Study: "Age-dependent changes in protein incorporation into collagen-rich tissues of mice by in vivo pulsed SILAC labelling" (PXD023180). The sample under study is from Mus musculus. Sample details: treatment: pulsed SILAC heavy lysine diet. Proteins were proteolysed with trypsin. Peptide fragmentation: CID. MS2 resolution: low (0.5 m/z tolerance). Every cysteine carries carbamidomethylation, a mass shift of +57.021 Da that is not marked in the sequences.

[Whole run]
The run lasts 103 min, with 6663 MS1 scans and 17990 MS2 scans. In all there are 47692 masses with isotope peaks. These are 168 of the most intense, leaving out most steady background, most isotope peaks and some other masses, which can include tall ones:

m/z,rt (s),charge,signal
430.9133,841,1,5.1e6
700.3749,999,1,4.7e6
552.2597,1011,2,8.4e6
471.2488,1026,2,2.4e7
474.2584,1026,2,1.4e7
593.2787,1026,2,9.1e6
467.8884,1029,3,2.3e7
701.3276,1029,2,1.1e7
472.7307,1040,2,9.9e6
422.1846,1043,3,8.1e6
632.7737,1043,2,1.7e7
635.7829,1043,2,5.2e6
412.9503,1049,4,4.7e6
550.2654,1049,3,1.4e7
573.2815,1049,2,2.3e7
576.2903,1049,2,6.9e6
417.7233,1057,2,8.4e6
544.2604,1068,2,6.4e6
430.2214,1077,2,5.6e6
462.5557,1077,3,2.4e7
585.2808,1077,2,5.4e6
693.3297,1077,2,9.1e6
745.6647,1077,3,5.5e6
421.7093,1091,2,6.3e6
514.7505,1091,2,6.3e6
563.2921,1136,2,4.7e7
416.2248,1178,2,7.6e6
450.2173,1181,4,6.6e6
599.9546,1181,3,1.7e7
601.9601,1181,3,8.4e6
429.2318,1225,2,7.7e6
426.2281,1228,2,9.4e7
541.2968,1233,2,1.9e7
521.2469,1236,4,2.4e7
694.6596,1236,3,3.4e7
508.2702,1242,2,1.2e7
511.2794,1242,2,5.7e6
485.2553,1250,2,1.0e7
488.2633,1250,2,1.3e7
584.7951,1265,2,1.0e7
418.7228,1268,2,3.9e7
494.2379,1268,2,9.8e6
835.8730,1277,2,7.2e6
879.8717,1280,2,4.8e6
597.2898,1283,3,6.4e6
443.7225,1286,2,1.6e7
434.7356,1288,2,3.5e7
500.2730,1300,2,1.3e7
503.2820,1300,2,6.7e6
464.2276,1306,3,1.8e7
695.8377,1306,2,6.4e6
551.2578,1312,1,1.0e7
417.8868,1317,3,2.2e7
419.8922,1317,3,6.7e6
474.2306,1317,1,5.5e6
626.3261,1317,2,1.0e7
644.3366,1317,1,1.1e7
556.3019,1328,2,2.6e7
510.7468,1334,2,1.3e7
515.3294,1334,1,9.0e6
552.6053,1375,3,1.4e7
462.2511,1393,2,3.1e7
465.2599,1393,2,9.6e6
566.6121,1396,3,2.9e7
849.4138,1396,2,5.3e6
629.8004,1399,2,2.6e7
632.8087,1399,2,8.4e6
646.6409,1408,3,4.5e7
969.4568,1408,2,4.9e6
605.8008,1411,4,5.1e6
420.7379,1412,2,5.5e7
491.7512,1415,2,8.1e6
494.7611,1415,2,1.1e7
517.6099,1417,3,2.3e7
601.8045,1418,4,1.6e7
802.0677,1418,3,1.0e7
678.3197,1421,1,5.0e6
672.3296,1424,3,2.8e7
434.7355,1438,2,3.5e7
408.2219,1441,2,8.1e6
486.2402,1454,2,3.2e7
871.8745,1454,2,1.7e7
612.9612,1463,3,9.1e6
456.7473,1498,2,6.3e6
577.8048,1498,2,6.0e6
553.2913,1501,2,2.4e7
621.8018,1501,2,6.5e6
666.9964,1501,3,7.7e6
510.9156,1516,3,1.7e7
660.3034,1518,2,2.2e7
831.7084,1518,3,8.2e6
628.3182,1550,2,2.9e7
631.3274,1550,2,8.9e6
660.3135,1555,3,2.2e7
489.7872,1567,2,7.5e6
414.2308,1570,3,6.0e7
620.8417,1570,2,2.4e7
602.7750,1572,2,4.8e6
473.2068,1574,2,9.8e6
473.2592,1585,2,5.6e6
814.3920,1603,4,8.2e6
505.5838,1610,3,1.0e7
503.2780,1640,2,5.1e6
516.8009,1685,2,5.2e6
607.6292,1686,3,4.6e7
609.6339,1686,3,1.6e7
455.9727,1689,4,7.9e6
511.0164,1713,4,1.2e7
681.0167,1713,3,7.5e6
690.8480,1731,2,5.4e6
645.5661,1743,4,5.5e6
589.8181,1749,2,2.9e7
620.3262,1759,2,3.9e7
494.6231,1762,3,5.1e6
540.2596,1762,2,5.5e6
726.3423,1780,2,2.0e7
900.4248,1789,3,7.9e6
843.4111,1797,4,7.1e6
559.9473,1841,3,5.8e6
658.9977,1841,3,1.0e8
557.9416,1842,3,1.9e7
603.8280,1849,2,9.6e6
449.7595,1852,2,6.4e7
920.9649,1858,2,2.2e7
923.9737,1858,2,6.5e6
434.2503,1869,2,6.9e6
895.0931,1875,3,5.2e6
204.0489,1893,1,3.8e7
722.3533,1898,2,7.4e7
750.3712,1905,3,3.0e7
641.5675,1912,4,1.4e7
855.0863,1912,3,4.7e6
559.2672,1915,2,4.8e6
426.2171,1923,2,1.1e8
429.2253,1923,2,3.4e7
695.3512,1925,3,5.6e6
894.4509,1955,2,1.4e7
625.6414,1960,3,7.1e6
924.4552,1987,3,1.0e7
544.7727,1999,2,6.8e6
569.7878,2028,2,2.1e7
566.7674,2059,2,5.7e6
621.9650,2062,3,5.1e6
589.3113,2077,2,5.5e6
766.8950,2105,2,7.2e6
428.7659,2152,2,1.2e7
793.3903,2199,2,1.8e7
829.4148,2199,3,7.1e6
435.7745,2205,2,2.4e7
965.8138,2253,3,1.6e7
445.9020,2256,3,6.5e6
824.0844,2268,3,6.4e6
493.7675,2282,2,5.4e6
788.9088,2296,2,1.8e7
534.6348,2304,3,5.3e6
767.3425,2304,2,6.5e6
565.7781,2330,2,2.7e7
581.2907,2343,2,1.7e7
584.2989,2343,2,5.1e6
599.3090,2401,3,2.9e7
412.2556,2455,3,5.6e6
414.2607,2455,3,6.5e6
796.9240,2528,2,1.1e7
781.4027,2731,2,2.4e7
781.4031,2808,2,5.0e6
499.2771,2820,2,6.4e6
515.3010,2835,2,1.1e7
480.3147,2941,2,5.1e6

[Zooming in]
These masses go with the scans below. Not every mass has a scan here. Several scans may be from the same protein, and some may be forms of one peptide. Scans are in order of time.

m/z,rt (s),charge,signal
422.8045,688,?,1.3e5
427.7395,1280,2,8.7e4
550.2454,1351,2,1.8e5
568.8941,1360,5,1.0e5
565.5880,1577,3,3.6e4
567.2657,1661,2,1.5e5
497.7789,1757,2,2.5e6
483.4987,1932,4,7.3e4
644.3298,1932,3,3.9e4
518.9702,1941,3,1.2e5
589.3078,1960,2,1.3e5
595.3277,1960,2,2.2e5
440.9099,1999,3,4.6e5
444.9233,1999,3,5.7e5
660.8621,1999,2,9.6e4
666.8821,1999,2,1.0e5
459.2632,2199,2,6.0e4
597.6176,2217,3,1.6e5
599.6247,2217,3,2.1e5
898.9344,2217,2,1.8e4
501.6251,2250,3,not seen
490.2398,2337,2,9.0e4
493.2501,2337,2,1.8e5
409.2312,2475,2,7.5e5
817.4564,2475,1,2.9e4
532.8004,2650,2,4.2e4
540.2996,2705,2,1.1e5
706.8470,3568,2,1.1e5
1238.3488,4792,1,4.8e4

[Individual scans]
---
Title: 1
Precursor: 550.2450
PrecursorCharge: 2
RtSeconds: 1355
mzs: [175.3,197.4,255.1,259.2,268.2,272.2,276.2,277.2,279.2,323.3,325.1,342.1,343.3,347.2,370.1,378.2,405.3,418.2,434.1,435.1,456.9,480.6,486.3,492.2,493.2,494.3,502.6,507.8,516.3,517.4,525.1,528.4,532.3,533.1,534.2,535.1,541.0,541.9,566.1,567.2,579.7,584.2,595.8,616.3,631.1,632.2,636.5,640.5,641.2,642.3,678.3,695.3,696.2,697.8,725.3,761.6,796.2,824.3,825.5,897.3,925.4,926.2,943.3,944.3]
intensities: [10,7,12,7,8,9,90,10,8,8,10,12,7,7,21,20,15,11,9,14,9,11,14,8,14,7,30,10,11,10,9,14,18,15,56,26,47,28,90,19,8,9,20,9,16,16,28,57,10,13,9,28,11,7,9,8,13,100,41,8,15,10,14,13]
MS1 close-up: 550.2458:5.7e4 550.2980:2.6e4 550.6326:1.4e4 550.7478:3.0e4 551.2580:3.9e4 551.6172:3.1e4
Peak labels: 276.2: y2, 405.3: y3, 534.2: y4, 325.1: y5²⁺, 943.3: y7, 566.1: b4, 695.3: b5, 824.3: b6, 925.4: b7, 434.1: b3-NH3, 678.3: b5-NH3, 541.0: parent-H2O²⁺, 535.1: y4+i, 567.2: b4+i, 696.2: b5+i, 825.5: b6+i, 926.2: b7+i
Candidate peptides:
1) RMYDEETR	very strong
From: Keratin, type II cuticular Hb1 (Krt81, Q9ERE2) (or a close relative)

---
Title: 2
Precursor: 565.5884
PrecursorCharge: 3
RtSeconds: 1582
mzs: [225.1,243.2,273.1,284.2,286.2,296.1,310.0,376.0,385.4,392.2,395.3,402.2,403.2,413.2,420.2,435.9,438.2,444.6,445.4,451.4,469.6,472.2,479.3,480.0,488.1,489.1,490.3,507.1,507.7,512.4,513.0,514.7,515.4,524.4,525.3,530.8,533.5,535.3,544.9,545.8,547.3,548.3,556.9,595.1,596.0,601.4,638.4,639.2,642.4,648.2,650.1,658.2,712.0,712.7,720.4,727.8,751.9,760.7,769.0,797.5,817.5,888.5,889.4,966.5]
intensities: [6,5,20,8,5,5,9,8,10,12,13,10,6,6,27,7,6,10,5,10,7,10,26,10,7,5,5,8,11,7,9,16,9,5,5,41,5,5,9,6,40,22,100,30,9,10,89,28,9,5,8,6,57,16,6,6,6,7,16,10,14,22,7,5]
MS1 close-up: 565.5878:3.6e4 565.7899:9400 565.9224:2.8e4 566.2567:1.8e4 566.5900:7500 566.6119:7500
Peak labels: 243.2: y4²⁺, 435.9: y8²⁺, 514.7: y10²⁺, 595.1: y11²⁺, 638.4: y12²⁺, 712.0: y13²⁺, 769.0: y14²⁺, 513.0: y14³⁺, 797.5: y15²⁺, 273.1: b3, 420.2: b4, 413.2: b8²⁺, 556.9: b11²⁺, 402.2: b4-H2O, 392.2: a4, 479.3: y9²⁺ or a5, 507.1: b5 or y14-H2O³⁺
Candidate peptides:
1) TGNFSCASACGPRPGR	very strong
From: a variant or close relative of Keratin, type II cuticular Hb1 (Krt81, Q9ERE2)

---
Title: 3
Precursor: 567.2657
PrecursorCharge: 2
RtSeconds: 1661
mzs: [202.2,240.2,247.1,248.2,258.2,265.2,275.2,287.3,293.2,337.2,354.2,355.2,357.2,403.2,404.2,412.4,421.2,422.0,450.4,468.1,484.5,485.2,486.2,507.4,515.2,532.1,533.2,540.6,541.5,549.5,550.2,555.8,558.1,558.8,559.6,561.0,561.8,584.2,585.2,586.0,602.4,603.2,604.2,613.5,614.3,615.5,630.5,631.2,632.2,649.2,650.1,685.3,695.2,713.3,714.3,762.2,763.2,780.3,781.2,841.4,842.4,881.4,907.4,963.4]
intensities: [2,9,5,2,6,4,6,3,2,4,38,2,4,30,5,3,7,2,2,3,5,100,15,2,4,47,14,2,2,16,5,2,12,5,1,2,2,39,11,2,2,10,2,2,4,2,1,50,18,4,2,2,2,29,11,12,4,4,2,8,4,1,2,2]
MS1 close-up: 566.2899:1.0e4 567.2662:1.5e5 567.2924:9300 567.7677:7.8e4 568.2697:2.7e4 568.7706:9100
Peak labels: 240.2: y2, 354.2: y3, 485.2: y4, 584.2: y5, 713.3: y6, 357.2: y6²⁺, 841.4: y7, 421.2: b3, 550.2: b4, 649.2: b5, 780.3: b6, 337.2: y3-NH3, 468.1: y4-NH3, 403.2: b3-H2O, 532.1: b4-H2O, 631.2: b5-H2O, 762.2: b6-H2O, 963.4: b8-H2O, 265.2: a2, 558.1: parent-H2O²⁺, 355.2: y3+i, 486.2: y4+i, 585.2: y5+i, 650.1: b5+i, 714.3: y6+i, 781.2: b6+i, 842.4: y7+i
Candidate peptides:
1) EYQEVMNSK[Label:13C(6)]	very strong
From: Keratin, type II cuticular Hb1 (Krt81, Q9ERE2) (or a close relative)

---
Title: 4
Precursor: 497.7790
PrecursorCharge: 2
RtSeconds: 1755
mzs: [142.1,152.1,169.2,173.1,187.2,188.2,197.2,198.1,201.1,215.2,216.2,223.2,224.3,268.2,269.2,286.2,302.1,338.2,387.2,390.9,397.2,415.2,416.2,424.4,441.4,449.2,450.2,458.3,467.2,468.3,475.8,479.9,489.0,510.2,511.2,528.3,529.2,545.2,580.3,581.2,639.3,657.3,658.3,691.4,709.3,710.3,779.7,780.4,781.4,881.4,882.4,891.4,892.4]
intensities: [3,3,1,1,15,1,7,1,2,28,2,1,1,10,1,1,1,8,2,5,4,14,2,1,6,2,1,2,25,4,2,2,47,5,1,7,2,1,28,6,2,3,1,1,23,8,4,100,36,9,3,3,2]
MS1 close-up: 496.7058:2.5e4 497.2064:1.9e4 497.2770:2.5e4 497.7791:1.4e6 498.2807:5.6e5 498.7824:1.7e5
Peak labels: 338.2: y3, 467.2: y4, 580.3: y5, 709.3: y6, 780.4: y7, 390.9: y7²⁺, 881.4: y8, 441.4: y8²⁺, 215.2: b2, 415.2: b4, 528.3: b5, 657.3: b6, 197.2: b2-H2O, 268.2: b3-H2O, 397.2: b4-H2O, 510.2: b5-H2O, 187.2: a2, 387.2: a4, 489.0: parent-H2O²⁺, 416.2: b4+i, 468.3: y4+i, 511.2: b5-H2O+i, 529.2: b5+i, 581.2: y5+i, 658.3: b6+i, 710.3: y6+i, 781.4: y7+i, 882.4: y8+i
Candidate peptides:
1) LTAEIENAK[Label:13C(6)]	very strong
From: Keratin, type II cuticular Hb1 (Krt81, Q9ERE2) (or a close relative)

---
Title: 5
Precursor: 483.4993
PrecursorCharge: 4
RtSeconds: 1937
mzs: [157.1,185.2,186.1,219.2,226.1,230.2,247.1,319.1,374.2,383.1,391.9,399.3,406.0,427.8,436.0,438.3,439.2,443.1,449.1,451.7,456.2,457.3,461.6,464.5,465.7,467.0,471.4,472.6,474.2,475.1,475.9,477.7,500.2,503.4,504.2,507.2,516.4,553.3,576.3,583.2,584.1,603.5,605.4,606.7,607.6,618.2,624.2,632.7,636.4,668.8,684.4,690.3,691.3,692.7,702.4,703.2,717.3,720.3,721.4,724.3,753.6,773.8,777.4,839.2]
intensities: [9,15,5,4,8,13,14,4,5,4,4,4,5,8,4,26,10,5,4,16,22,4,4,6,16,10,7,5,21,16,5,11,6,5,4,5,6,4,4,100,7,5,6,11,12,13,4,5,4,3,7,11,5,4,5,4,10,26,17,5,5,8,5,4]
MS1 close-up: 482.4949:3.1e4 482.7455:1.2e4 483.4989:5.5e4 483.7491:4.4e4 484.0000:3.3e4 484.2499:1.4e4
Peak labels: 507.2: y4, 636.4: y5, 717.3: y12²⁺, 606.7: y16³⁺, 185.2: b2, 465.7: b9-H2O²⁺, 157.1: a2, 583.2: y15³⁺ or b11²⁺
Candidate peptides:
1) LAAELNHAQESMEGYK[Label:13C(6)]K[Label:13C(6)]	very strong
From: Keratin, type II cuticular Hb1 (Krt81, Q9ERE2) (or a close relative)

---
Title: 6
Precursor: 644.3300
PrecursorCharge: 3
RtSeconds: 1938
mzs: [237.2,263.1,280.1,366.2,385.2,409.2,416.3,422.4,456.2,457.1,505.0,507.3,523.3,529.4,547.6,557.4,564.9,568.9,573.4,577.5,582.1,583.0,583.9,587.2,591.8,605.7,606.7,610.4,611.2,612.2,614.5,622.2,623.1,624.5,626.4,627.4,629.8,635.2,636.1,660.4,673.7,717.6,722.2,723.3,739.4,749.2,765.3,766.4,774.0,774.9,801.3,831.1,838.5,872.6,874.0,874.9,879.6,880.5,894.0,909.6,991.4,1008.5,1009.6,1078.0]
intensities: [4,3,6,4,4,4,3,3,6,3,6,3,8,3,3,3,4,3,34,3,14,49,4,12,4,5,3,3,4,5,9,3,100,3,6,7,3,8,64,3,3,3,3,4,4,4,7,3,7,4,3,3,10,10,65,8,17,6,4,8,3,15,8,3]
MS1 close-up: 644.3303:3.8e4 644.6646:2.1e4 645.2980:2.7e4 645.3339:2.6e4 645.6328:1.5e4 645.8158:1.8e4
Peak labels: 591.8: y10²⁺, 660.4: y11²⁺, 717.6: y12²⁺, 774.0: y13²⁺, 838.5: y14²⁺, 874.0: y15²⁺, 909.6: y16²⁺, 385.2: b4, 612.2: b6, 583.0: y15³⁺ or y10-H2O²⁺
Candidate peptides:
1) LAAELNHVQEAMEGYKK	weak
2) LAAELNHAQESMEGYK[Label:13C(6)]K[Label:13C(6)]	very weak
From: Keratin, type II cuticular Hb5 (Krt85, Q9Z2T6) (or a close relative), if the peptide is right

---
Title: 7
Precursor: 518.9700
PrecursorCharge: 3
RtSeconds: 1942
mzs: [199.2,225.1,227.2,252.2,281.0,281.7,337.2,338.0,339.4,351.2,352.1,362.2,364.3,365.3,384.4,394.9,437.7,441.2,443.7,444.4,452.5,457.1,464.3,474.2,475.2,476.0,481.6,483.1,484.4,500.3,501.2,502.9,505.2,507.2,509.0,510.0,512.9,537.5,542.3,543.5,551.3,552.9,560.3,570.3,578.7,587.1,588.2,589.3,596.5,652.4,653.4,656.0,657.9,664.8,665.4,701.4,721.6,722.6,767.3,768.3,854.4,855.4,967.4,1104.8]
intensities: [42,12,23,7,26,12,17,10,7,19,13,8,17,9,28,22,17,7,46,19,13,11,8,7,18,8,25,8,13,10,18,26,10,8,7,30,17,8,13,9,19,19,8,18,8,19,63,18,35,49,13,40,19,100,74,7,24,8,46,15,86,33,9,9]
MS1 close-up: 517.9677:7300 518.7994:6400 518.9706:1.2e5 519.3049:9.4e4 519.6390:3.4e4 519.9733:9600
Peak labels: 252.2: y2, 365.3: y3, 464.3: y4, 551.3: y5, 652.4: y6, 767.3: y7, 384.4: y7²⁺, 854.4: y8, 967.4: y9, 484.4: y9²⁺, 552.9: y10²⁺, 596.5: y11²⁺, 664.8: y12²⁺, 721.6: y13²⁺, 227.2: b2, 364.3: b3, 588.2: b5, 701.4: b6, 351.2: b6²⁺, 394.9: b7²⁺, 452.5: b8²⁺, 502.9: b9²⁺, 656.0: y12-H2O²⁺, 570.3: b5-H2O, 199.2: a2, 560.3: a5, 443.7: y12³⁺ or b8-H2O²⁺, 589.3: b5+i, 653.4: y6+i, 768.3: y7+i, 855.4: y8+i
Candidate peptides:
1) ILHSHISDTSVIVK[Label:13C(6)]	very strong
From: a variant or close relative of Keratin, type II cuticular Hb1 (Krt81, Q9ERE2)

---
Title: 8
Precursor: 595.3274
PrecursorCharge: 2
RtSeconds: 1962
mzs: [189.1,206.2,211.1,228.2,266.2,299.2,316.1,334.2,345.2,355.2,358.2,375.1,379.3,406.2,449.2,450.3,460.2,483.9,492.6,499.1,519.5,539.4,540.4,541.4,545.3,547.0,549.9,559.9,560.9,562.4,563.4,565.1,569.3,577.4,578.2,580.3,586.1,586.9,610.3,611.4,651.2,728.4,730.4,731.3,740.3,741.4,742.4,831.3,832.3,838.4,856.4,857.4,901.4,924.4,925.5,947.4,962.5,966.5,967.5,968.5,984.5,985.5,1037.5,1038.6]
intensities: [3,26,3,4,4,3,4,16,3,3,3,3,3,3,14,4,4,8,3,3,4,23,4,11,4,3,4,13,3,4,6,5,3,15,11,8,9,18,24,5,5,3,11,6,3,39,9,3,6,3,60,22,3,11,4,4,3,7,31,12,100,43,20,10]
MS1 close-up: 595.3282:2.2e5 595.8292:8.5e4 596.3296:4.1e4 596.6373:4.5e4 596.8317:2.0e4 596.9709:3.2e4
Peak labels: 266.2: y2, 379.3: y3, 539.4: y4, 610.3: y5, 741.4: y6, 856.4: y7, 984.5: y8, 559.9: y9²⁺, 206.2: b2, 334.2: b3, 449.2: b4, 580.3: b5, 651.2: b6, 924.4: b8, 1037.5: b9, 838.4: y7-H2O, 966.5: y8-H2O, 189.1: b2-NH3, 316.1: b3-H2O, 586.1: parent-H2O²⁺, 450.3: b4+i, 540.4: y4+i, 611.4: y5+i, 742.4: y6+i, 857.4: y7+i, 925.5: b8+i, 985.5: y8+i, 1038.6: b9+i
Candidate peptides:
1) AK[Label:13C(6)]QDMACLLK[Label:13C(6)]	very strong
From: Keratin, type II cuticular Hb1 (Krt81, Q9ERE2) (or a close relative)

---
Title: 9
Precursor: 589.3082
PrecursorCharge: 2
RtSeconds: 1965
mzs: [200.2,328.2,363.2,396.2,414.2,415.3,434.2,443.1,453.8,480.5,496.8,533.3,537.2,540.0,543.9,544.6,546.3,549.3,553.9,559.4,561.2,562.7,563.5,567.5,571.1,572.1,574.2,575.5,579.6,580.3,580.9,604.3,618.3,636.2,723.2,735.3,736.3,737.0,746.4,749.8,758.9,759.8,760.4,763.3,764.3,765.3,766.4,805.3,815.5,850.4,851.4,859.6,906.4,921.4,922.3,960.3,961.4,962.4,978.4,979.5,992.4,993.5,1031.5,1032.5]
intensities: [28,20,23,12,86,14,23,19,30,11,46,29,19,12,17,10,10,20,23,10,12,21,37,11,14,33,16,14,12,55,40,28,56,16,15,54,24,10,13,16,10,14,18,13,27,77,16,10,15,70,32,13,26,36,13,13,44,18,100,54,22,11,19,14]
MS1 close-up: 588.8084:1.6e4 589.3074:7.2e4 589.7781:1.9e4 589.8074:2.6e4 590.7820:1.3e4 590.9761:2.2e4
Peak labels: 533.3: y4, 604.3: y5, 735.3: y6, 850.4: y7, 978.4: y8, 553.9: y9²⁺, 200.2: b2, 328.2: b3, 443.1: b4, 574.2: b5, 805.3: b7, 1031.5: b9, 546.3: a5, 580.3: parent-H2O²⁺, 736.3: y6+i, 851.4: y7+i, 979.5: y8+i, 1032.5: b9+i
Candidate peptides:
1) AKQDMACLLK	very strong
From: Keratin, type II cuticular Hb1 (Krt81, Q9ERE2) (or a close relative)

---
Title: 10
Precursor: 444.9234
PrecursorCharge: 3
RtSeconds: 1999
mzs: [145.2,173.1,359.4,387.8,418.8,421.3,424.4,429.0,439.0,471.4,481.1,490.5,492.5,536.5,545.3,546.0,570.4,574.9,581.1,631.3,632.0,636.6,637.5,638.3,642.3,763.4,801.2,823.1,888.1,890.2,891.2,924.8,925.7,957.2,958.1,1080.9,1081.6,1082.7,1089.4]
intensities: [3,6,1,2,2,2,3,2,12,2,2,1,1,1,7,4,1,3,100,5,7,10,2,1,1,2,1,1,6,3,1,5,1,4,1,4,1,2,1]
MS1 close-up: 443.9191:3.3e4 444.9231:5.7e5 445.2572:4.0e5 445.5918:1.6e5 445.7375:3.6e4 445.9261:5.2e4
Peak labels: 545.3: y9²⁺, 581.1: y10²⁺, 631.3: y11²⁺, 421.3: y11³⁺, 173.1: b2, 145.2: a2, 439.0: parent-H2O³⁺
Candidate peptides:
1) ATAENEFVALK[Label:13C(6)]K[Label:13C(6)]	very strong
From: Keratin, type II cuticular Hb1 (Krt81, Q9ERE2) (or a close relative)

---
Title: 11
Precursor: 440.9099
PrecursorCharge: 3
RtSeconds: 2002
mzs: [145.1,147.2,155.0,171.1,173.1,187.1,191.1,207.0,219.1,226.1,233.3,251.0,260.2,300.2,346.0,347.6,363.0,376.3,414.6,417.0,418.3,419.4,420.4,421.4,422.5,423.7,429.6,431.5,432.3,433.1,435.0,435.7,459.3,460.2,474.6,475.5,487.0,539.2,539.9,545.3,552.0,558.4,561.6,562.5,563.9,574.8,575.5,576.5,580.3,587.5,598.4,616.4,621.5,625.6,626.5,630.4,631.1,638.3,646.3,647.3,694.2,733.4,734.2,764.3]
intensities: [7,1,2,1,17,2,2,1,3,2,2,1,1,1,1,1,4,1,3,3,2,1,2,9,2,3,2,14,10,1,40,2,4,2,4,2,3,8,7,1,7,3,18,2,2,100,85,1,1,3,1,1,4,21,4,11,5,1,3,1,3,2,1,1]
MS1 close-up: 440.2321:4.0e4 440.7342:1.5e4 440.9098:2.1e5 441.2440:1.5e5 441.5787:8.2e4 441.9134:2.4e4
Compared with scan 10, the neutral mass is about 12.04 Da lighter. The peaks in common include that scan's b2. Moved by the same mass, divided by the ion's charge: that scan's y9²⁺ to 539.2, y10²⁺ to 574.8, y11²⁺ to 625.6.
Peak labels: 459.3: y4, 558.4: y5, 539.2: y9²⁺, 574.8: y10²⁺, 625.6: y11²⁺, 173.1: b2, 431.5: b8²⁺, 226.1: b3-H2O, 145.1: a2, 435.0: parent-H2O³⁺
Candidate peptides:
1) ATAENEFVALKK	strong
2) TAAENEFVALKK	very weak
From: Keratin, type II cuticular Hb1 (Krt81, Q9ERE2) (or a close relative)

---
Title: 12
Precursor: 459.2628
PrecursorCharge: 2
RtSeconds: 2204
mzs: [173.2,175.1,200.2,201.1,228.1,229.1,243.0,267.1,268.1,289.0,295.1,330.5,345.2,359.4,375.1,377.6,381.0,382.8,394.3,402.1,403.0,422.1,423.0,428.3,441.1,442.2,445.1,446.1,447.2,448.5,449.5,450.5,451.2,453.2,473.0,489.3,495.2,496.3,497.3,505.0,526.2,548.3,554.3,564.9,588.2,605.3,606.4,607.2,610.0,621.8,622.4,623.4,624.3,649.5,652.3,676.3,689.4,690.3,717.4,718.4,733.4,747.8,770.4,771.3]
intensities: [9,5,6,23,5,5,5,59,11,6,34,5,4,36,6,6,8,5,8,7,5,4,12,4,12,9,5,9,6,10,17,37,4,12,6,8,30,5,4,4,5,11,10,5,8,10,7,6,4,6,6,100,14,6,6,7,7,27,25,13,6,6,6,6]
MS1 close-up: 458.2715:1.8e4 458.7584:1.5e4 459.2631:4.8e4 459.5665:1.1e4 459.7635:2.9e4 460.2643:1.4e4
Peak labels: 394.3: y3, 495.2: y4, 623.4: y5, 770.4: y6, 295.1: b2, 423.0: b3, 652.3: b5, 605.3: y5-H2O, 267.1: a2, 450.5: parent-H2O²⁺, 624.3: y5+i
Candidate peptides:
1) FFQTQIK[Label:13C(6)]	very strong
From: Long-chain-fatty-acid--CoA ligase 5 (Acsl5, Q8JZR0)

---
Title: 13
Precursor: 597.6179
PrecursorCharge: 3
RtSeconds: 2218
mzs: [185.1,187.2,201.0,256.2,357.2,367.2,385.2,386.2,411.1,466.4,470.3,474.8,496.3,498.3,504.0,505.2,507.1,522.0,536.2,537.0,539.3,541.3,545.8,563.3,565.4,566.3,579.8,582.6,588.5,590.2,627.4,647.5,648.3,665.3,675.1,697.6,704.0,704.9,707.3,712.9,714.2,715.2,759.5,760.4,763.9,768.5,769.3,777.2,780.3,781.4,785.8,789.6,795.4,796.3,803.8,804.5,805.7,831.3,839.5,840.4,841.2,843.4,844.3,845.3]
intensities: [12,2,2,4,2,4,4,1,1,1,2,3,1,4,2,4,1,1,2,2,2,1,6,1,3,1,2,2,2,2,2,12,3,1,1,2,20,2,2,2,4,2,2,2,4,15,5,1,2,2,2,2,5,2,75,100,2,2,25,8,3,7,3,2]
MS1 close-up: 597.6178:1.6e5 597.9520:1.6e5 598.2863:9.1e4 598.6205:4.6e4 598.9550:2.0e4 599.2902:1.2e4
Peak labels: 714.2: y6, 843.4: y7, 590.2: y10²⁺, 647.5: y11²⁺, 768.5: y13²⁺, 803.8: y14²⁺, 839.5: y15²⁺, 185.1: b2, 256.2: b3, 385.2: b4, 498.3: b5, 474.8: b9²⁺, 539.3: b10²⁺, 704.0: y12²⁺ or b13-H2O²⁺, 386.2: b4+i, 715.2: y6+i, 844.3: y7+i
Candidate peptides:
1) LAAELNHAQESMEGYK	very strong
From: Keratin, type II cuticular Hb1 (Krt81, Q9ERE2) (or a close relative)

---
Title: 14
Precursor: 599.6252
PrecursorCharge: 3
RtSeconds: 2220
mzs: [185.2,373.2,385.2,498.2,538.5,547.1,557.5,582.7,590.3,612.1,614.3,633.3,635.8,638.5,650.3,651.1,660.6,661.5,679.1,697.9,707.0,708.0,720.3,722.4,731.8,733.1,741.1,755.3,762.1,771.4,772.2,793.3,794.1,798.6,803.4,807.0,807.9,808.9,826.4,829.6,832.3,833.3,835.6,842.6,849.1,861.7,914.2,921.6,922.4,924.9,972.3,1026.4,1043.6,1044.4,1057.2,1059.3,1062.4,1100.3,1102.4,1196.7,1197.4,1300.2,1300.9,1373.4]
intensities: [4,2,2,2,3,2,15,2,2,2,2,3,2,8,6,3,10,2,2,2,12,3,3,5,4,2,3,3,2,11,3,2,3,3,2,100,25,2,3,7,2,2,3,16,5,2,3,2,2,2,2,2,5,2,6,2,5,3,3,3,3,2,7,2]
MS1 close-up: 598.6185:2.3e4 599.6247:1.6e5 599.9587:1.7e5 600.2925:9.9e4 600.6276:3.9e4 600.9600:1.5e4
Against scan 13, the neutral mass is about 6.02 Da heavier. The peaks in common include that scan's b2, b4 and b5. Moved by the same mass, divided by the ion's charge: that scan's y6 to 720.3, y11²⁺ to 650.3, y13²⁺ to 771.4, y14²⁺ to 807.0, y15²⁺ to 842.6.
Peak labels: 373.2: y3, 633.3: y5, 720.3: y6, 650.3: y11²⁺, 707.0: y12²⁺, 771.4: y13²⁺, 807.0: y14²⁺, 842.6: y15²⁺, 185.2: b2, 385.2: b4, 498.2: b5, 832.3: y7-NH3
Candidate peptides:
1) LAAELNHAQESMEGYK[Label:13C(6)]	very strong
From: Keratin, type II cuticular Hb1 (Krt81, Q9ERE2) (or a close relative)

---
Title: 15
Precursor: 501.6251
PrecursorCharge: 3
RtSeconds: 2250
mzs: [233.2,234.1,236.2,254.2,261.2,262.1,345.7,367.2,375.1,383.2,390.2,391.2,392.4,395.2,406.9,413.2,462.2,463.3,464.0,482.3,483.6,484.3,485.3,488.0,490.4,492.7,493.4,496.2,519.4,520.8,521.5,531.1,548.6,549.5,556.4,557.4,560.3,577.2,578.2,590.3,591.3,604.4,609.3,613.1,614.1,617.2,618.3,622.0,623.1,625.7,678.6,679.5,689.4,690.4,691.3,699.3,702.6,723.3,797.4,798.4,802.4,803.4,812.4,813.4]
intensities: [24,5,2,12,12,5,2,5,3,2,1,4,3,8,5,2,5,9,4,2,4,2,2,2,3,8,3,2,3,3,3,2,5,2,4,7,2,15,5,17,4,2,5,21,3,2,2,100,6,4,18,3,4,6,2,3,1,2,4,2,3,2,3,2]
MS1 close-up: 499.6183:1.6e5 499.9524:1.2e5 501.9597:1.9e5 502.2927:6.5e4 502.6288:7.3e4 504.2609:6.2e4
Peak labels: 254.2: y2, 609.3: y5, 622.0: y10²⁺, 678.6: y11²⁺, 261.2: b2, 613.1: y10-H2O²⁺, 233.2: a2
Candidate peptides:
1) FLEQQNK[Label:13C(6)]LLETK[Label:13C(6)]	very strong
From: Keratin, type II cuticular Hb1 (Krt81, Q9ERE2) (or a close relative)

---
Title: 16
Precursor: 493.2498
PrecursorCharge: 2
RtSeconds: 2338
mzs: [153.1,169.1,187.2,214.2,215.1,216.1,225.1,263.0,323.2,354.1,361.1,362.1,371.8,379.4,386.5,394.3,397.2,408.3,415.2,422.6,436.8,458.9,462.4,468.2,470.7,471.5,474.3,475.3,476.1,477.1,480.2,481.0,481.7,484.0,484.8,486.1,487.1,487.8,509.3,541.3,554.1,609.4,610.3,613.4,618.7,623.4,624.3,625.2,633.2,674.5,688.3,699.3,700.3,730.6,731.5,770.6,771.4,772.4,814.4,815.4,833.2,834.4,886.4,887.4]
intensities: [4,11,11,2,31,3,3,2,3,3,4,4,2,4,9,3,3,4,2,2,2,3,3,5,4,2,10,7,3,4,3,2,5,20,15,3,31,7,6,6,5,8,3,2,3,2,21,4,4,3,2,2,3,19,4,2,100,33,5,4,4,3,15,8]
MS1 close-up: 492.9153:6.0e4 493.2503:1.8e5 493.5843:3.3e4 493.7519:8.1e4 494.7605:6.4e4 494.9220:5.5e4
Peak labels: 153.1: y1, 394.3: y3, 509.3: y4, 624.3: y5, 771.4: y6, 386.5: y6²⁺, 886.4: y7, 215.1: b2, 477.1: b4, 187.2: a2, 484.0: parent-H2O²⁺, 625.2: y5+i, 772.4: y6+i, 887.4: y7+i
Candidate peptides:
1) VDFDDIQK[Label:13C(6)]	very strong
From: Troponin T, fast skeletal muscle (Tnnt3, Q9QZ47)

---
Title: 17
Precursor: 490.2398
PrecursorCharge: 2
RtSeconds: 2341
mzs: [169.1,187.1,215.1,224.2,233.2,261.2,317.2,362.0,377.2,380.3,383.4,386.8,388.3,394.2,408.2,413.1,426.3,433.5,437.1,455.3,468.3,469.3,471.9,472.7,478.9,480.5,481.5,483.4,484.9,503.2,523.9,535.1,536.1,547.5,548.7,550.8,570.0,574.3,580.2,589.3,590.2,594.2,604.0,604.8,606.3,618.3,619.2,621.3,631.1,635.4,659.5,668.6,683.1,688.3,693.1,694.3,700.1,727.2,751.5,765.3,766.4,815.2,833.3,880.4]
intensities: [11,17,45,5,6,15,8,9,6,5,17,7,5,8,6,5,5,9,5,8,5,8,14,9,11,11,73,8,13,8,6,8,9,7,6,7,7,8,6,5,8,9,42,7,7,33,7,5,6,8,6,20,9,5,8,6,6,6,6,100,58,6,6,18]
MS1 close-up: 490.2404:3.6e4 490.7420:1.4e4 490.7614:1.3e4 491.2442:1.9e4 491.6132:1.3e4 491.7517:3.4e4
Relative to scan 16, the neutral mass is about 6.02 Da lighter. Shared peaks include scan 16's b2. Shifted by that mass, divided by the ion's charge: scan 16's y3 to 388.3, y4 to 503.2, y5 to 618.3, y6 to 765.3, y6²⁺ to 383.4.
Peak labels: 388.3: y3, 503.2: y4, 618.3: y5, 765.3: y6, 383.4: y6²⁺, 880.4: y7, 215.1: b2, 362.0: b3, 833.3: b7, 815.2: b7-H2O, 187.1: a2, 481.5: parent-H2O²⁺, 619.2: y5+i, 766.4: y6+i
Candidate peptides:
1) VDFDDIQK	very strong
From: Troponin T, fast skeletal muscle (Tnnt3, Q9QZ47)

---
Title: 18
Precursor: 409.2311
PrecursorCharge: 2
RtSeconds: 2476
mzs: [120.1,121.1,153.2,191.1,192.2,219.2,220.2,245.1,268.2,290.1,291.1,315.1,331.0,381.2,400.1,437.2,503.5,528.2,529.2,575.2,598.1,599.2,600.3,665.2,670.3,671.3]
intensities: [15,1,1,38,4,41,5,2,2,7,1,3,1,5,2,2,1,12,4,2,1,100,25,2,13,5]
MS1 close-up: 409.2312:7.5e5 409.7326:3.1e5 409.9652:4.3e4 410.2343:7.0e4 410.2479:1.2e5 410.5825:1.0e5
Peak labels: 153.2: y1, 268.2: y2, 381.2: y3, 528.2: y4, 599.2: y5, 670.3: y6, 219.2: b2, 290.1: b3, 437.2: b4, 665.2: b6, 191.1: a2, 400.1: parent-H2O²⁺, 529.2: y4+i, 600.3: y5+i, 671.3: y6+i
Candidate peptides:
1) FAAFIDK[Label:13C(6)]	very strong
From: Keratin, type II cuticular Hb1 (Krt81, Q9ERE2) (or a close relative)

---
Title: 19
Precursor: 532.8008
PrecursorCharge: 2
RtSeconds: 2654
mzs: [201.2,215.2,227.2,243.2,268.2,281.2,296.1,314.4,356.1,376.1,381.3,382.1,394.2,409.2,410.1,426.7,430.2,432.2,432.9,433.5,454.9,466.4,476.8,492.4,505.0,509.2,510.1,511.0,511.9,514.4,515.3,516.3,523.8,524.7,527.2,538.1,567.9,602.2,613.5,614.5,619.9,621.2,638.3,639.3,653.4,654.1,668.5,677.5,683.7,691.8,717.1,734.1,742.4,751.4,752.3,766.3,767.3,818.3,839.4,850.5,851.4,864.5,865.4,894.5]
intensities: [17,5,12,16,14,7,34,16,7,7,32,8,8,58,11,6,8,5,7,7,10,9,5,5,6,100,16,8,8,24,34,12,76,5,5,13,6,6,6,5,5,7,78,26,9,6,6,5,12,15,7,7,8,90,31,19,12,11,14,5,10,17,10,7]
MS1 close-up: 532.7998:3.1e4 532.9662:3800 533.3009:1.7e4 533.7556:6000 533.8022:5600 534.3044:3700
Peak labels: 281.2: y2, 394.2: y3, 509.2: y4, 638.3: y5, 751.4: y6, 864.5: y7, 432.9: y7²⁺, 201.2: b2, 314.4: b3, 492.4: y4-NH3, 296.1: b3-H2O, 409.2: b4-H2O, 653.4: b6-H2O, 766.3: b7-H2O, 894.5: b8-H2O, 523.8: parent-H2O²⁺, 410.1: b4-H2O+i, 510.1: y4+i, 639.3: y5+i, 752.3: y6+i, 865.4: y7+i
Candidate peptides:
1) EAILEDLQK[Label:13C(6)]	very strong
From: Long-chain-fatty-acid--CoA ligase 5 (Acsl5, Q8JZR0)

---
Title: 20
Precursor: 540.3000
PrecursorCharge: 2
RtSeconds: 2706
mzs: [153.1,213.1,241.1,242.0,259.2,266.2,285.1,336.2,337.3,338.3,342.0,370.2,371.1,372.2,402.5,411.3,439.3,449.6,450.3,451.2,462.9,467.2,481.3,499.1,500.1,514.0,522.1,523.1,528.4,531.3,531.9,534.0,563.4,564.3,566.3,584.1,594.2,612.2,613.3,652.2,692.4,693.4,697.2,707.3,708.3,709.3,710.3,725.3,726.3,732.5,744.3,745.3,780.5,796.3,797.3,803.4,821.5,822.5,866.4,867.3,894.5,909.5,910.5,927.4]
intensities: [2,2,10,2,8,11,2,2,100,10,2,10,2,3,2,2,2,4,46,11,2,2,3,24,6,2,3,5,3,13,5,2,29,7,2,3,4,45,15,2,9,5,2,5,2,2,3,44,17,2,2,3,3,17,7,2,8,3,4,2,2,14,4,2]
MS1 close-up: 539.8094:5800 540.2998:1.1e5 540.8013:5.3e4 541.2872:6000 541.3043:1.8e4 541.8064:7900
Peak labels: 153.1: y1, 266.2: y2, 337.3: y3, 450.3: y4, 563.4: y5, 692.4: y6, 821.5: y7, 259.2: b2, 927.4: b8, 241.1: b2-H2O, 370.2: b3-H2O, 499.1: b4-H2O, 612.2: b5-H2O, 725.3: b6-H2O, 796.3: b7-H2O, 909.5: b8-H2O, 531.3: parent-H2O²⁺, 371.1: b3-H2O+i, 451.2: y4+i, 500.1: b4-H2O+i, 564.3: y5+i, 613.3: b5-H2O+i, 693.4: y6+i, 726.3: b6-H2O+i, 797.3: b7-H2O+i, 822.5: y7+i, 910.5: b8-H2O+i
Candidate peptides:
1) EEEELIALK[Label:13C(6)]	very strong
From: Troponin T, fast skeletal muscle (Tnnt3, Q9QZ47) (or a close relative)

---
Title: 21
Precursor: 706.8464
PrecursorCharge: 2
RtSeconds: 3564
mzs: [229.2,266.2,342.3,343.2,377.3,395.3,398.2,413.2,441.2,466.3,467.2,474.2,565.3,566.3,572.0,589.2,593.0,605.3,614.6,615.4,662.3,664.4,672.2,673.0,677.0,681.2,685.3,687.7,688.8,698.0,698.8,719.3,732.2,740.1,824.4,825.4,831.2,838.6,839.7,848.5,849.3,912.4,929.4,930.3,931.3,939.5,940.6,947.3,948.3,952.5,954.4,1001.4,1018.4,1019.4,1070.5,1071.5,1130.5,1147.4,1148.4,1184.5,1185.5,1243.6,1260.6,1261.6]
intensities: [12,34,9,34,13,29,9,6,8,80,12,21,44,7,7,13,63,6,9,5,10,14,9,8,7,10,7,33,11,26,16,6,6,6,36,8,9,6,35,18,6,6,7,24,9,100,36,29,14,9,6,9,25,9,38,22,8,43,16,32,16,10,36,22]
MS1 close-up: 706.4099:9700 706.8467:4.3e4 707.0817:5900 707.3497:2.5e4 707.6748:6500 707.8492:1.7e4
Peak labels: 266.2: y2, 395.3: y3, 466.3: y4, 565.3: y5, 664.4: y6, 824.4: y7, 413.2: y7²⁺, 939.5: y8, 1070.5: y9, 1184.5: y10, 593.0: y10²⁺, 229.2: b2, 343.2: b3, 474.2: b4, 589.2: b5, 947.3: b8, 1018.4: b9, 1147.4: b10, 1260.6: b11, 572.0: b5-NH3, 732.2: b6-NH3, 831.2: b7-NH3, 929.4: b8-H2O, 930.3: b8-NH3, 1001.4: b9-NH3, 1130.5: b10-NH3, 1243.6: b11-NH3, 698.0: parent-H2O²⁺, 467.2: y4+i, 566.3: y5+i, 825.4: y7+i, 931.3: b8-NH3+i, 940.6: y8+i, 948.3: b8+i, 1019.4: b9+i, 1071.5: y9+i, 1148.4: b10+i, 1185.5: y10+i, 1261.6: b11+i
Candidate peptides:
1) DLNMDCVVAEIK[Label:13C(6)]	very strong
From: Keratin, type II cuticular Hb1 (Krt81, Q9ERE2) (or a close relative)

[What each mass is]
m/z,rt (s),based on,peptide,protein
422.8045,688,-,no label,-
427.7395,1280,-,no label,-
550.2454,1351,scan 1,RMYDEETR,Krt81 (or a close relative)
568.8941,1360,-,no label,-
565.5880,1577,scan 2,TGNFSCASACGPRPGR,a variant or close relative of Krt81
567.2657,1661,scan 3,EYQEVMNSK[Label:13C(6)],Krt81 (or a close relative)
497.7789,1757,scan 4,LTAEIENAK[Label:13C(6)],Krt81 (or a close relative)
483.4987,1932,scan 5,LAAELNHAQESMEGYK[Label:13C(6)]K[Label:13C(6)],Krt81 (or a close relative)
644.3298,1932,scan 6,LAAELNHVQEAMEGYKK (only a guess),"Krt85 (or a close relative), if the peptide is right"
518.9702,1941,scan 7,ILHSHISDTSVIVK[Label:13C(6)],a variant or close relative of Krt81
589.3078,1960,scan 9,AKQDMACLLK,Krt81 (or a close relative)
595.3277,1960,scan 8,AK[Label:13C(6)]QDMACLLK[Label:13C(6)],Krt81 (or a close relative)
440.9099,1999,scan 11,ATAENEFVALKK,Krt81 (or a close relative)
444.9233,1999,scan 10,ATAENEFVALK[Label:13C(6)]K[Label:13C(6)],Krt81 (or a close relative)
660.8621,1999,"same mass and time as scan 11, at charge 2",ATAENEFVALKK,Krt81 (or a close relative)
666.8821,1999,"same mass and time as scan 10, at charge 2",ATAENEFVALK[Label:13C(6)]K[Label:13C(6)],Krt81 (or a close relative)
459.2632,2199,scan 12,FFQTQIK[Label:13C(6)],Acsl5
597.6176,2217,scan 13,LAAELNHAQESMEGYK,Krt81 (or a close relative)
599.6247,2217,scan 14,LAAELNHAQESMEGYK[Label:13C(6)],Krt81 (or a close relative)
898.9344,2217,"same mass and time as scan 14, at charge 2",LAAELNHAQESMEGYK[Label:13C(6)],Krt81 (or a close relative)
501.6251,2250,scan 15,FLEQQNK[Label:13C(6)]LLETK[Label:13C(6)],Krt81 (or a close relative)
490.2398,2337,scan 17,VDFDDIQK,Tnnt3
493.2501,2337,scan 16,VDFDDIQK[Label:13C(6)],Tnnt3
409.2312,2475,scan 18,FAAFIDK[Label:13C(6)],Krt81 (or a close relative)
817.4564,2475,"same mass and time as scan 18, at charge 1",FAAFIDK[Label:13C(6)],Krt81 (or a close relative)
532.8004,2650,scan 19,EAILEDLQK[Label:13C(6)],Acsl5
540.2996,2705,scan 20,EEEELIALK[Label:13C(6)],Tnnt3 (or a close relative)
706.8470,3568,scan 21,DLNMDCVVAEIK[Label:13C(6)],Krt81 (or a close relative)
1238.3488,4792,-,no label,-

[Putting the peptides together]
- Scans 1, 2, 3, 4, 5, 7, 8, 9, 10, 11, 13, 14, 15, 18 and 21: 12 peptides of Keratin, type II cuticular Hb1 (Krt81, Q9ERE2) or of its close relatives.
- Scans 12 and 19: 2 peptides of Long-chain-fatty-acid--CoA ligase 5 (Acsl5, Q8JZR0). These scans cover residues 617-625 and 669-675 of its 683 residues.
- Scans 16, 17 and 20: 2 peptides of Troponin T, fast skeletal muscle (Tnnt3, Q9QZ47). These scans cover residues 68-75 and 99-107 of its 272 residues. 1 of the peptides could also come from a close relative.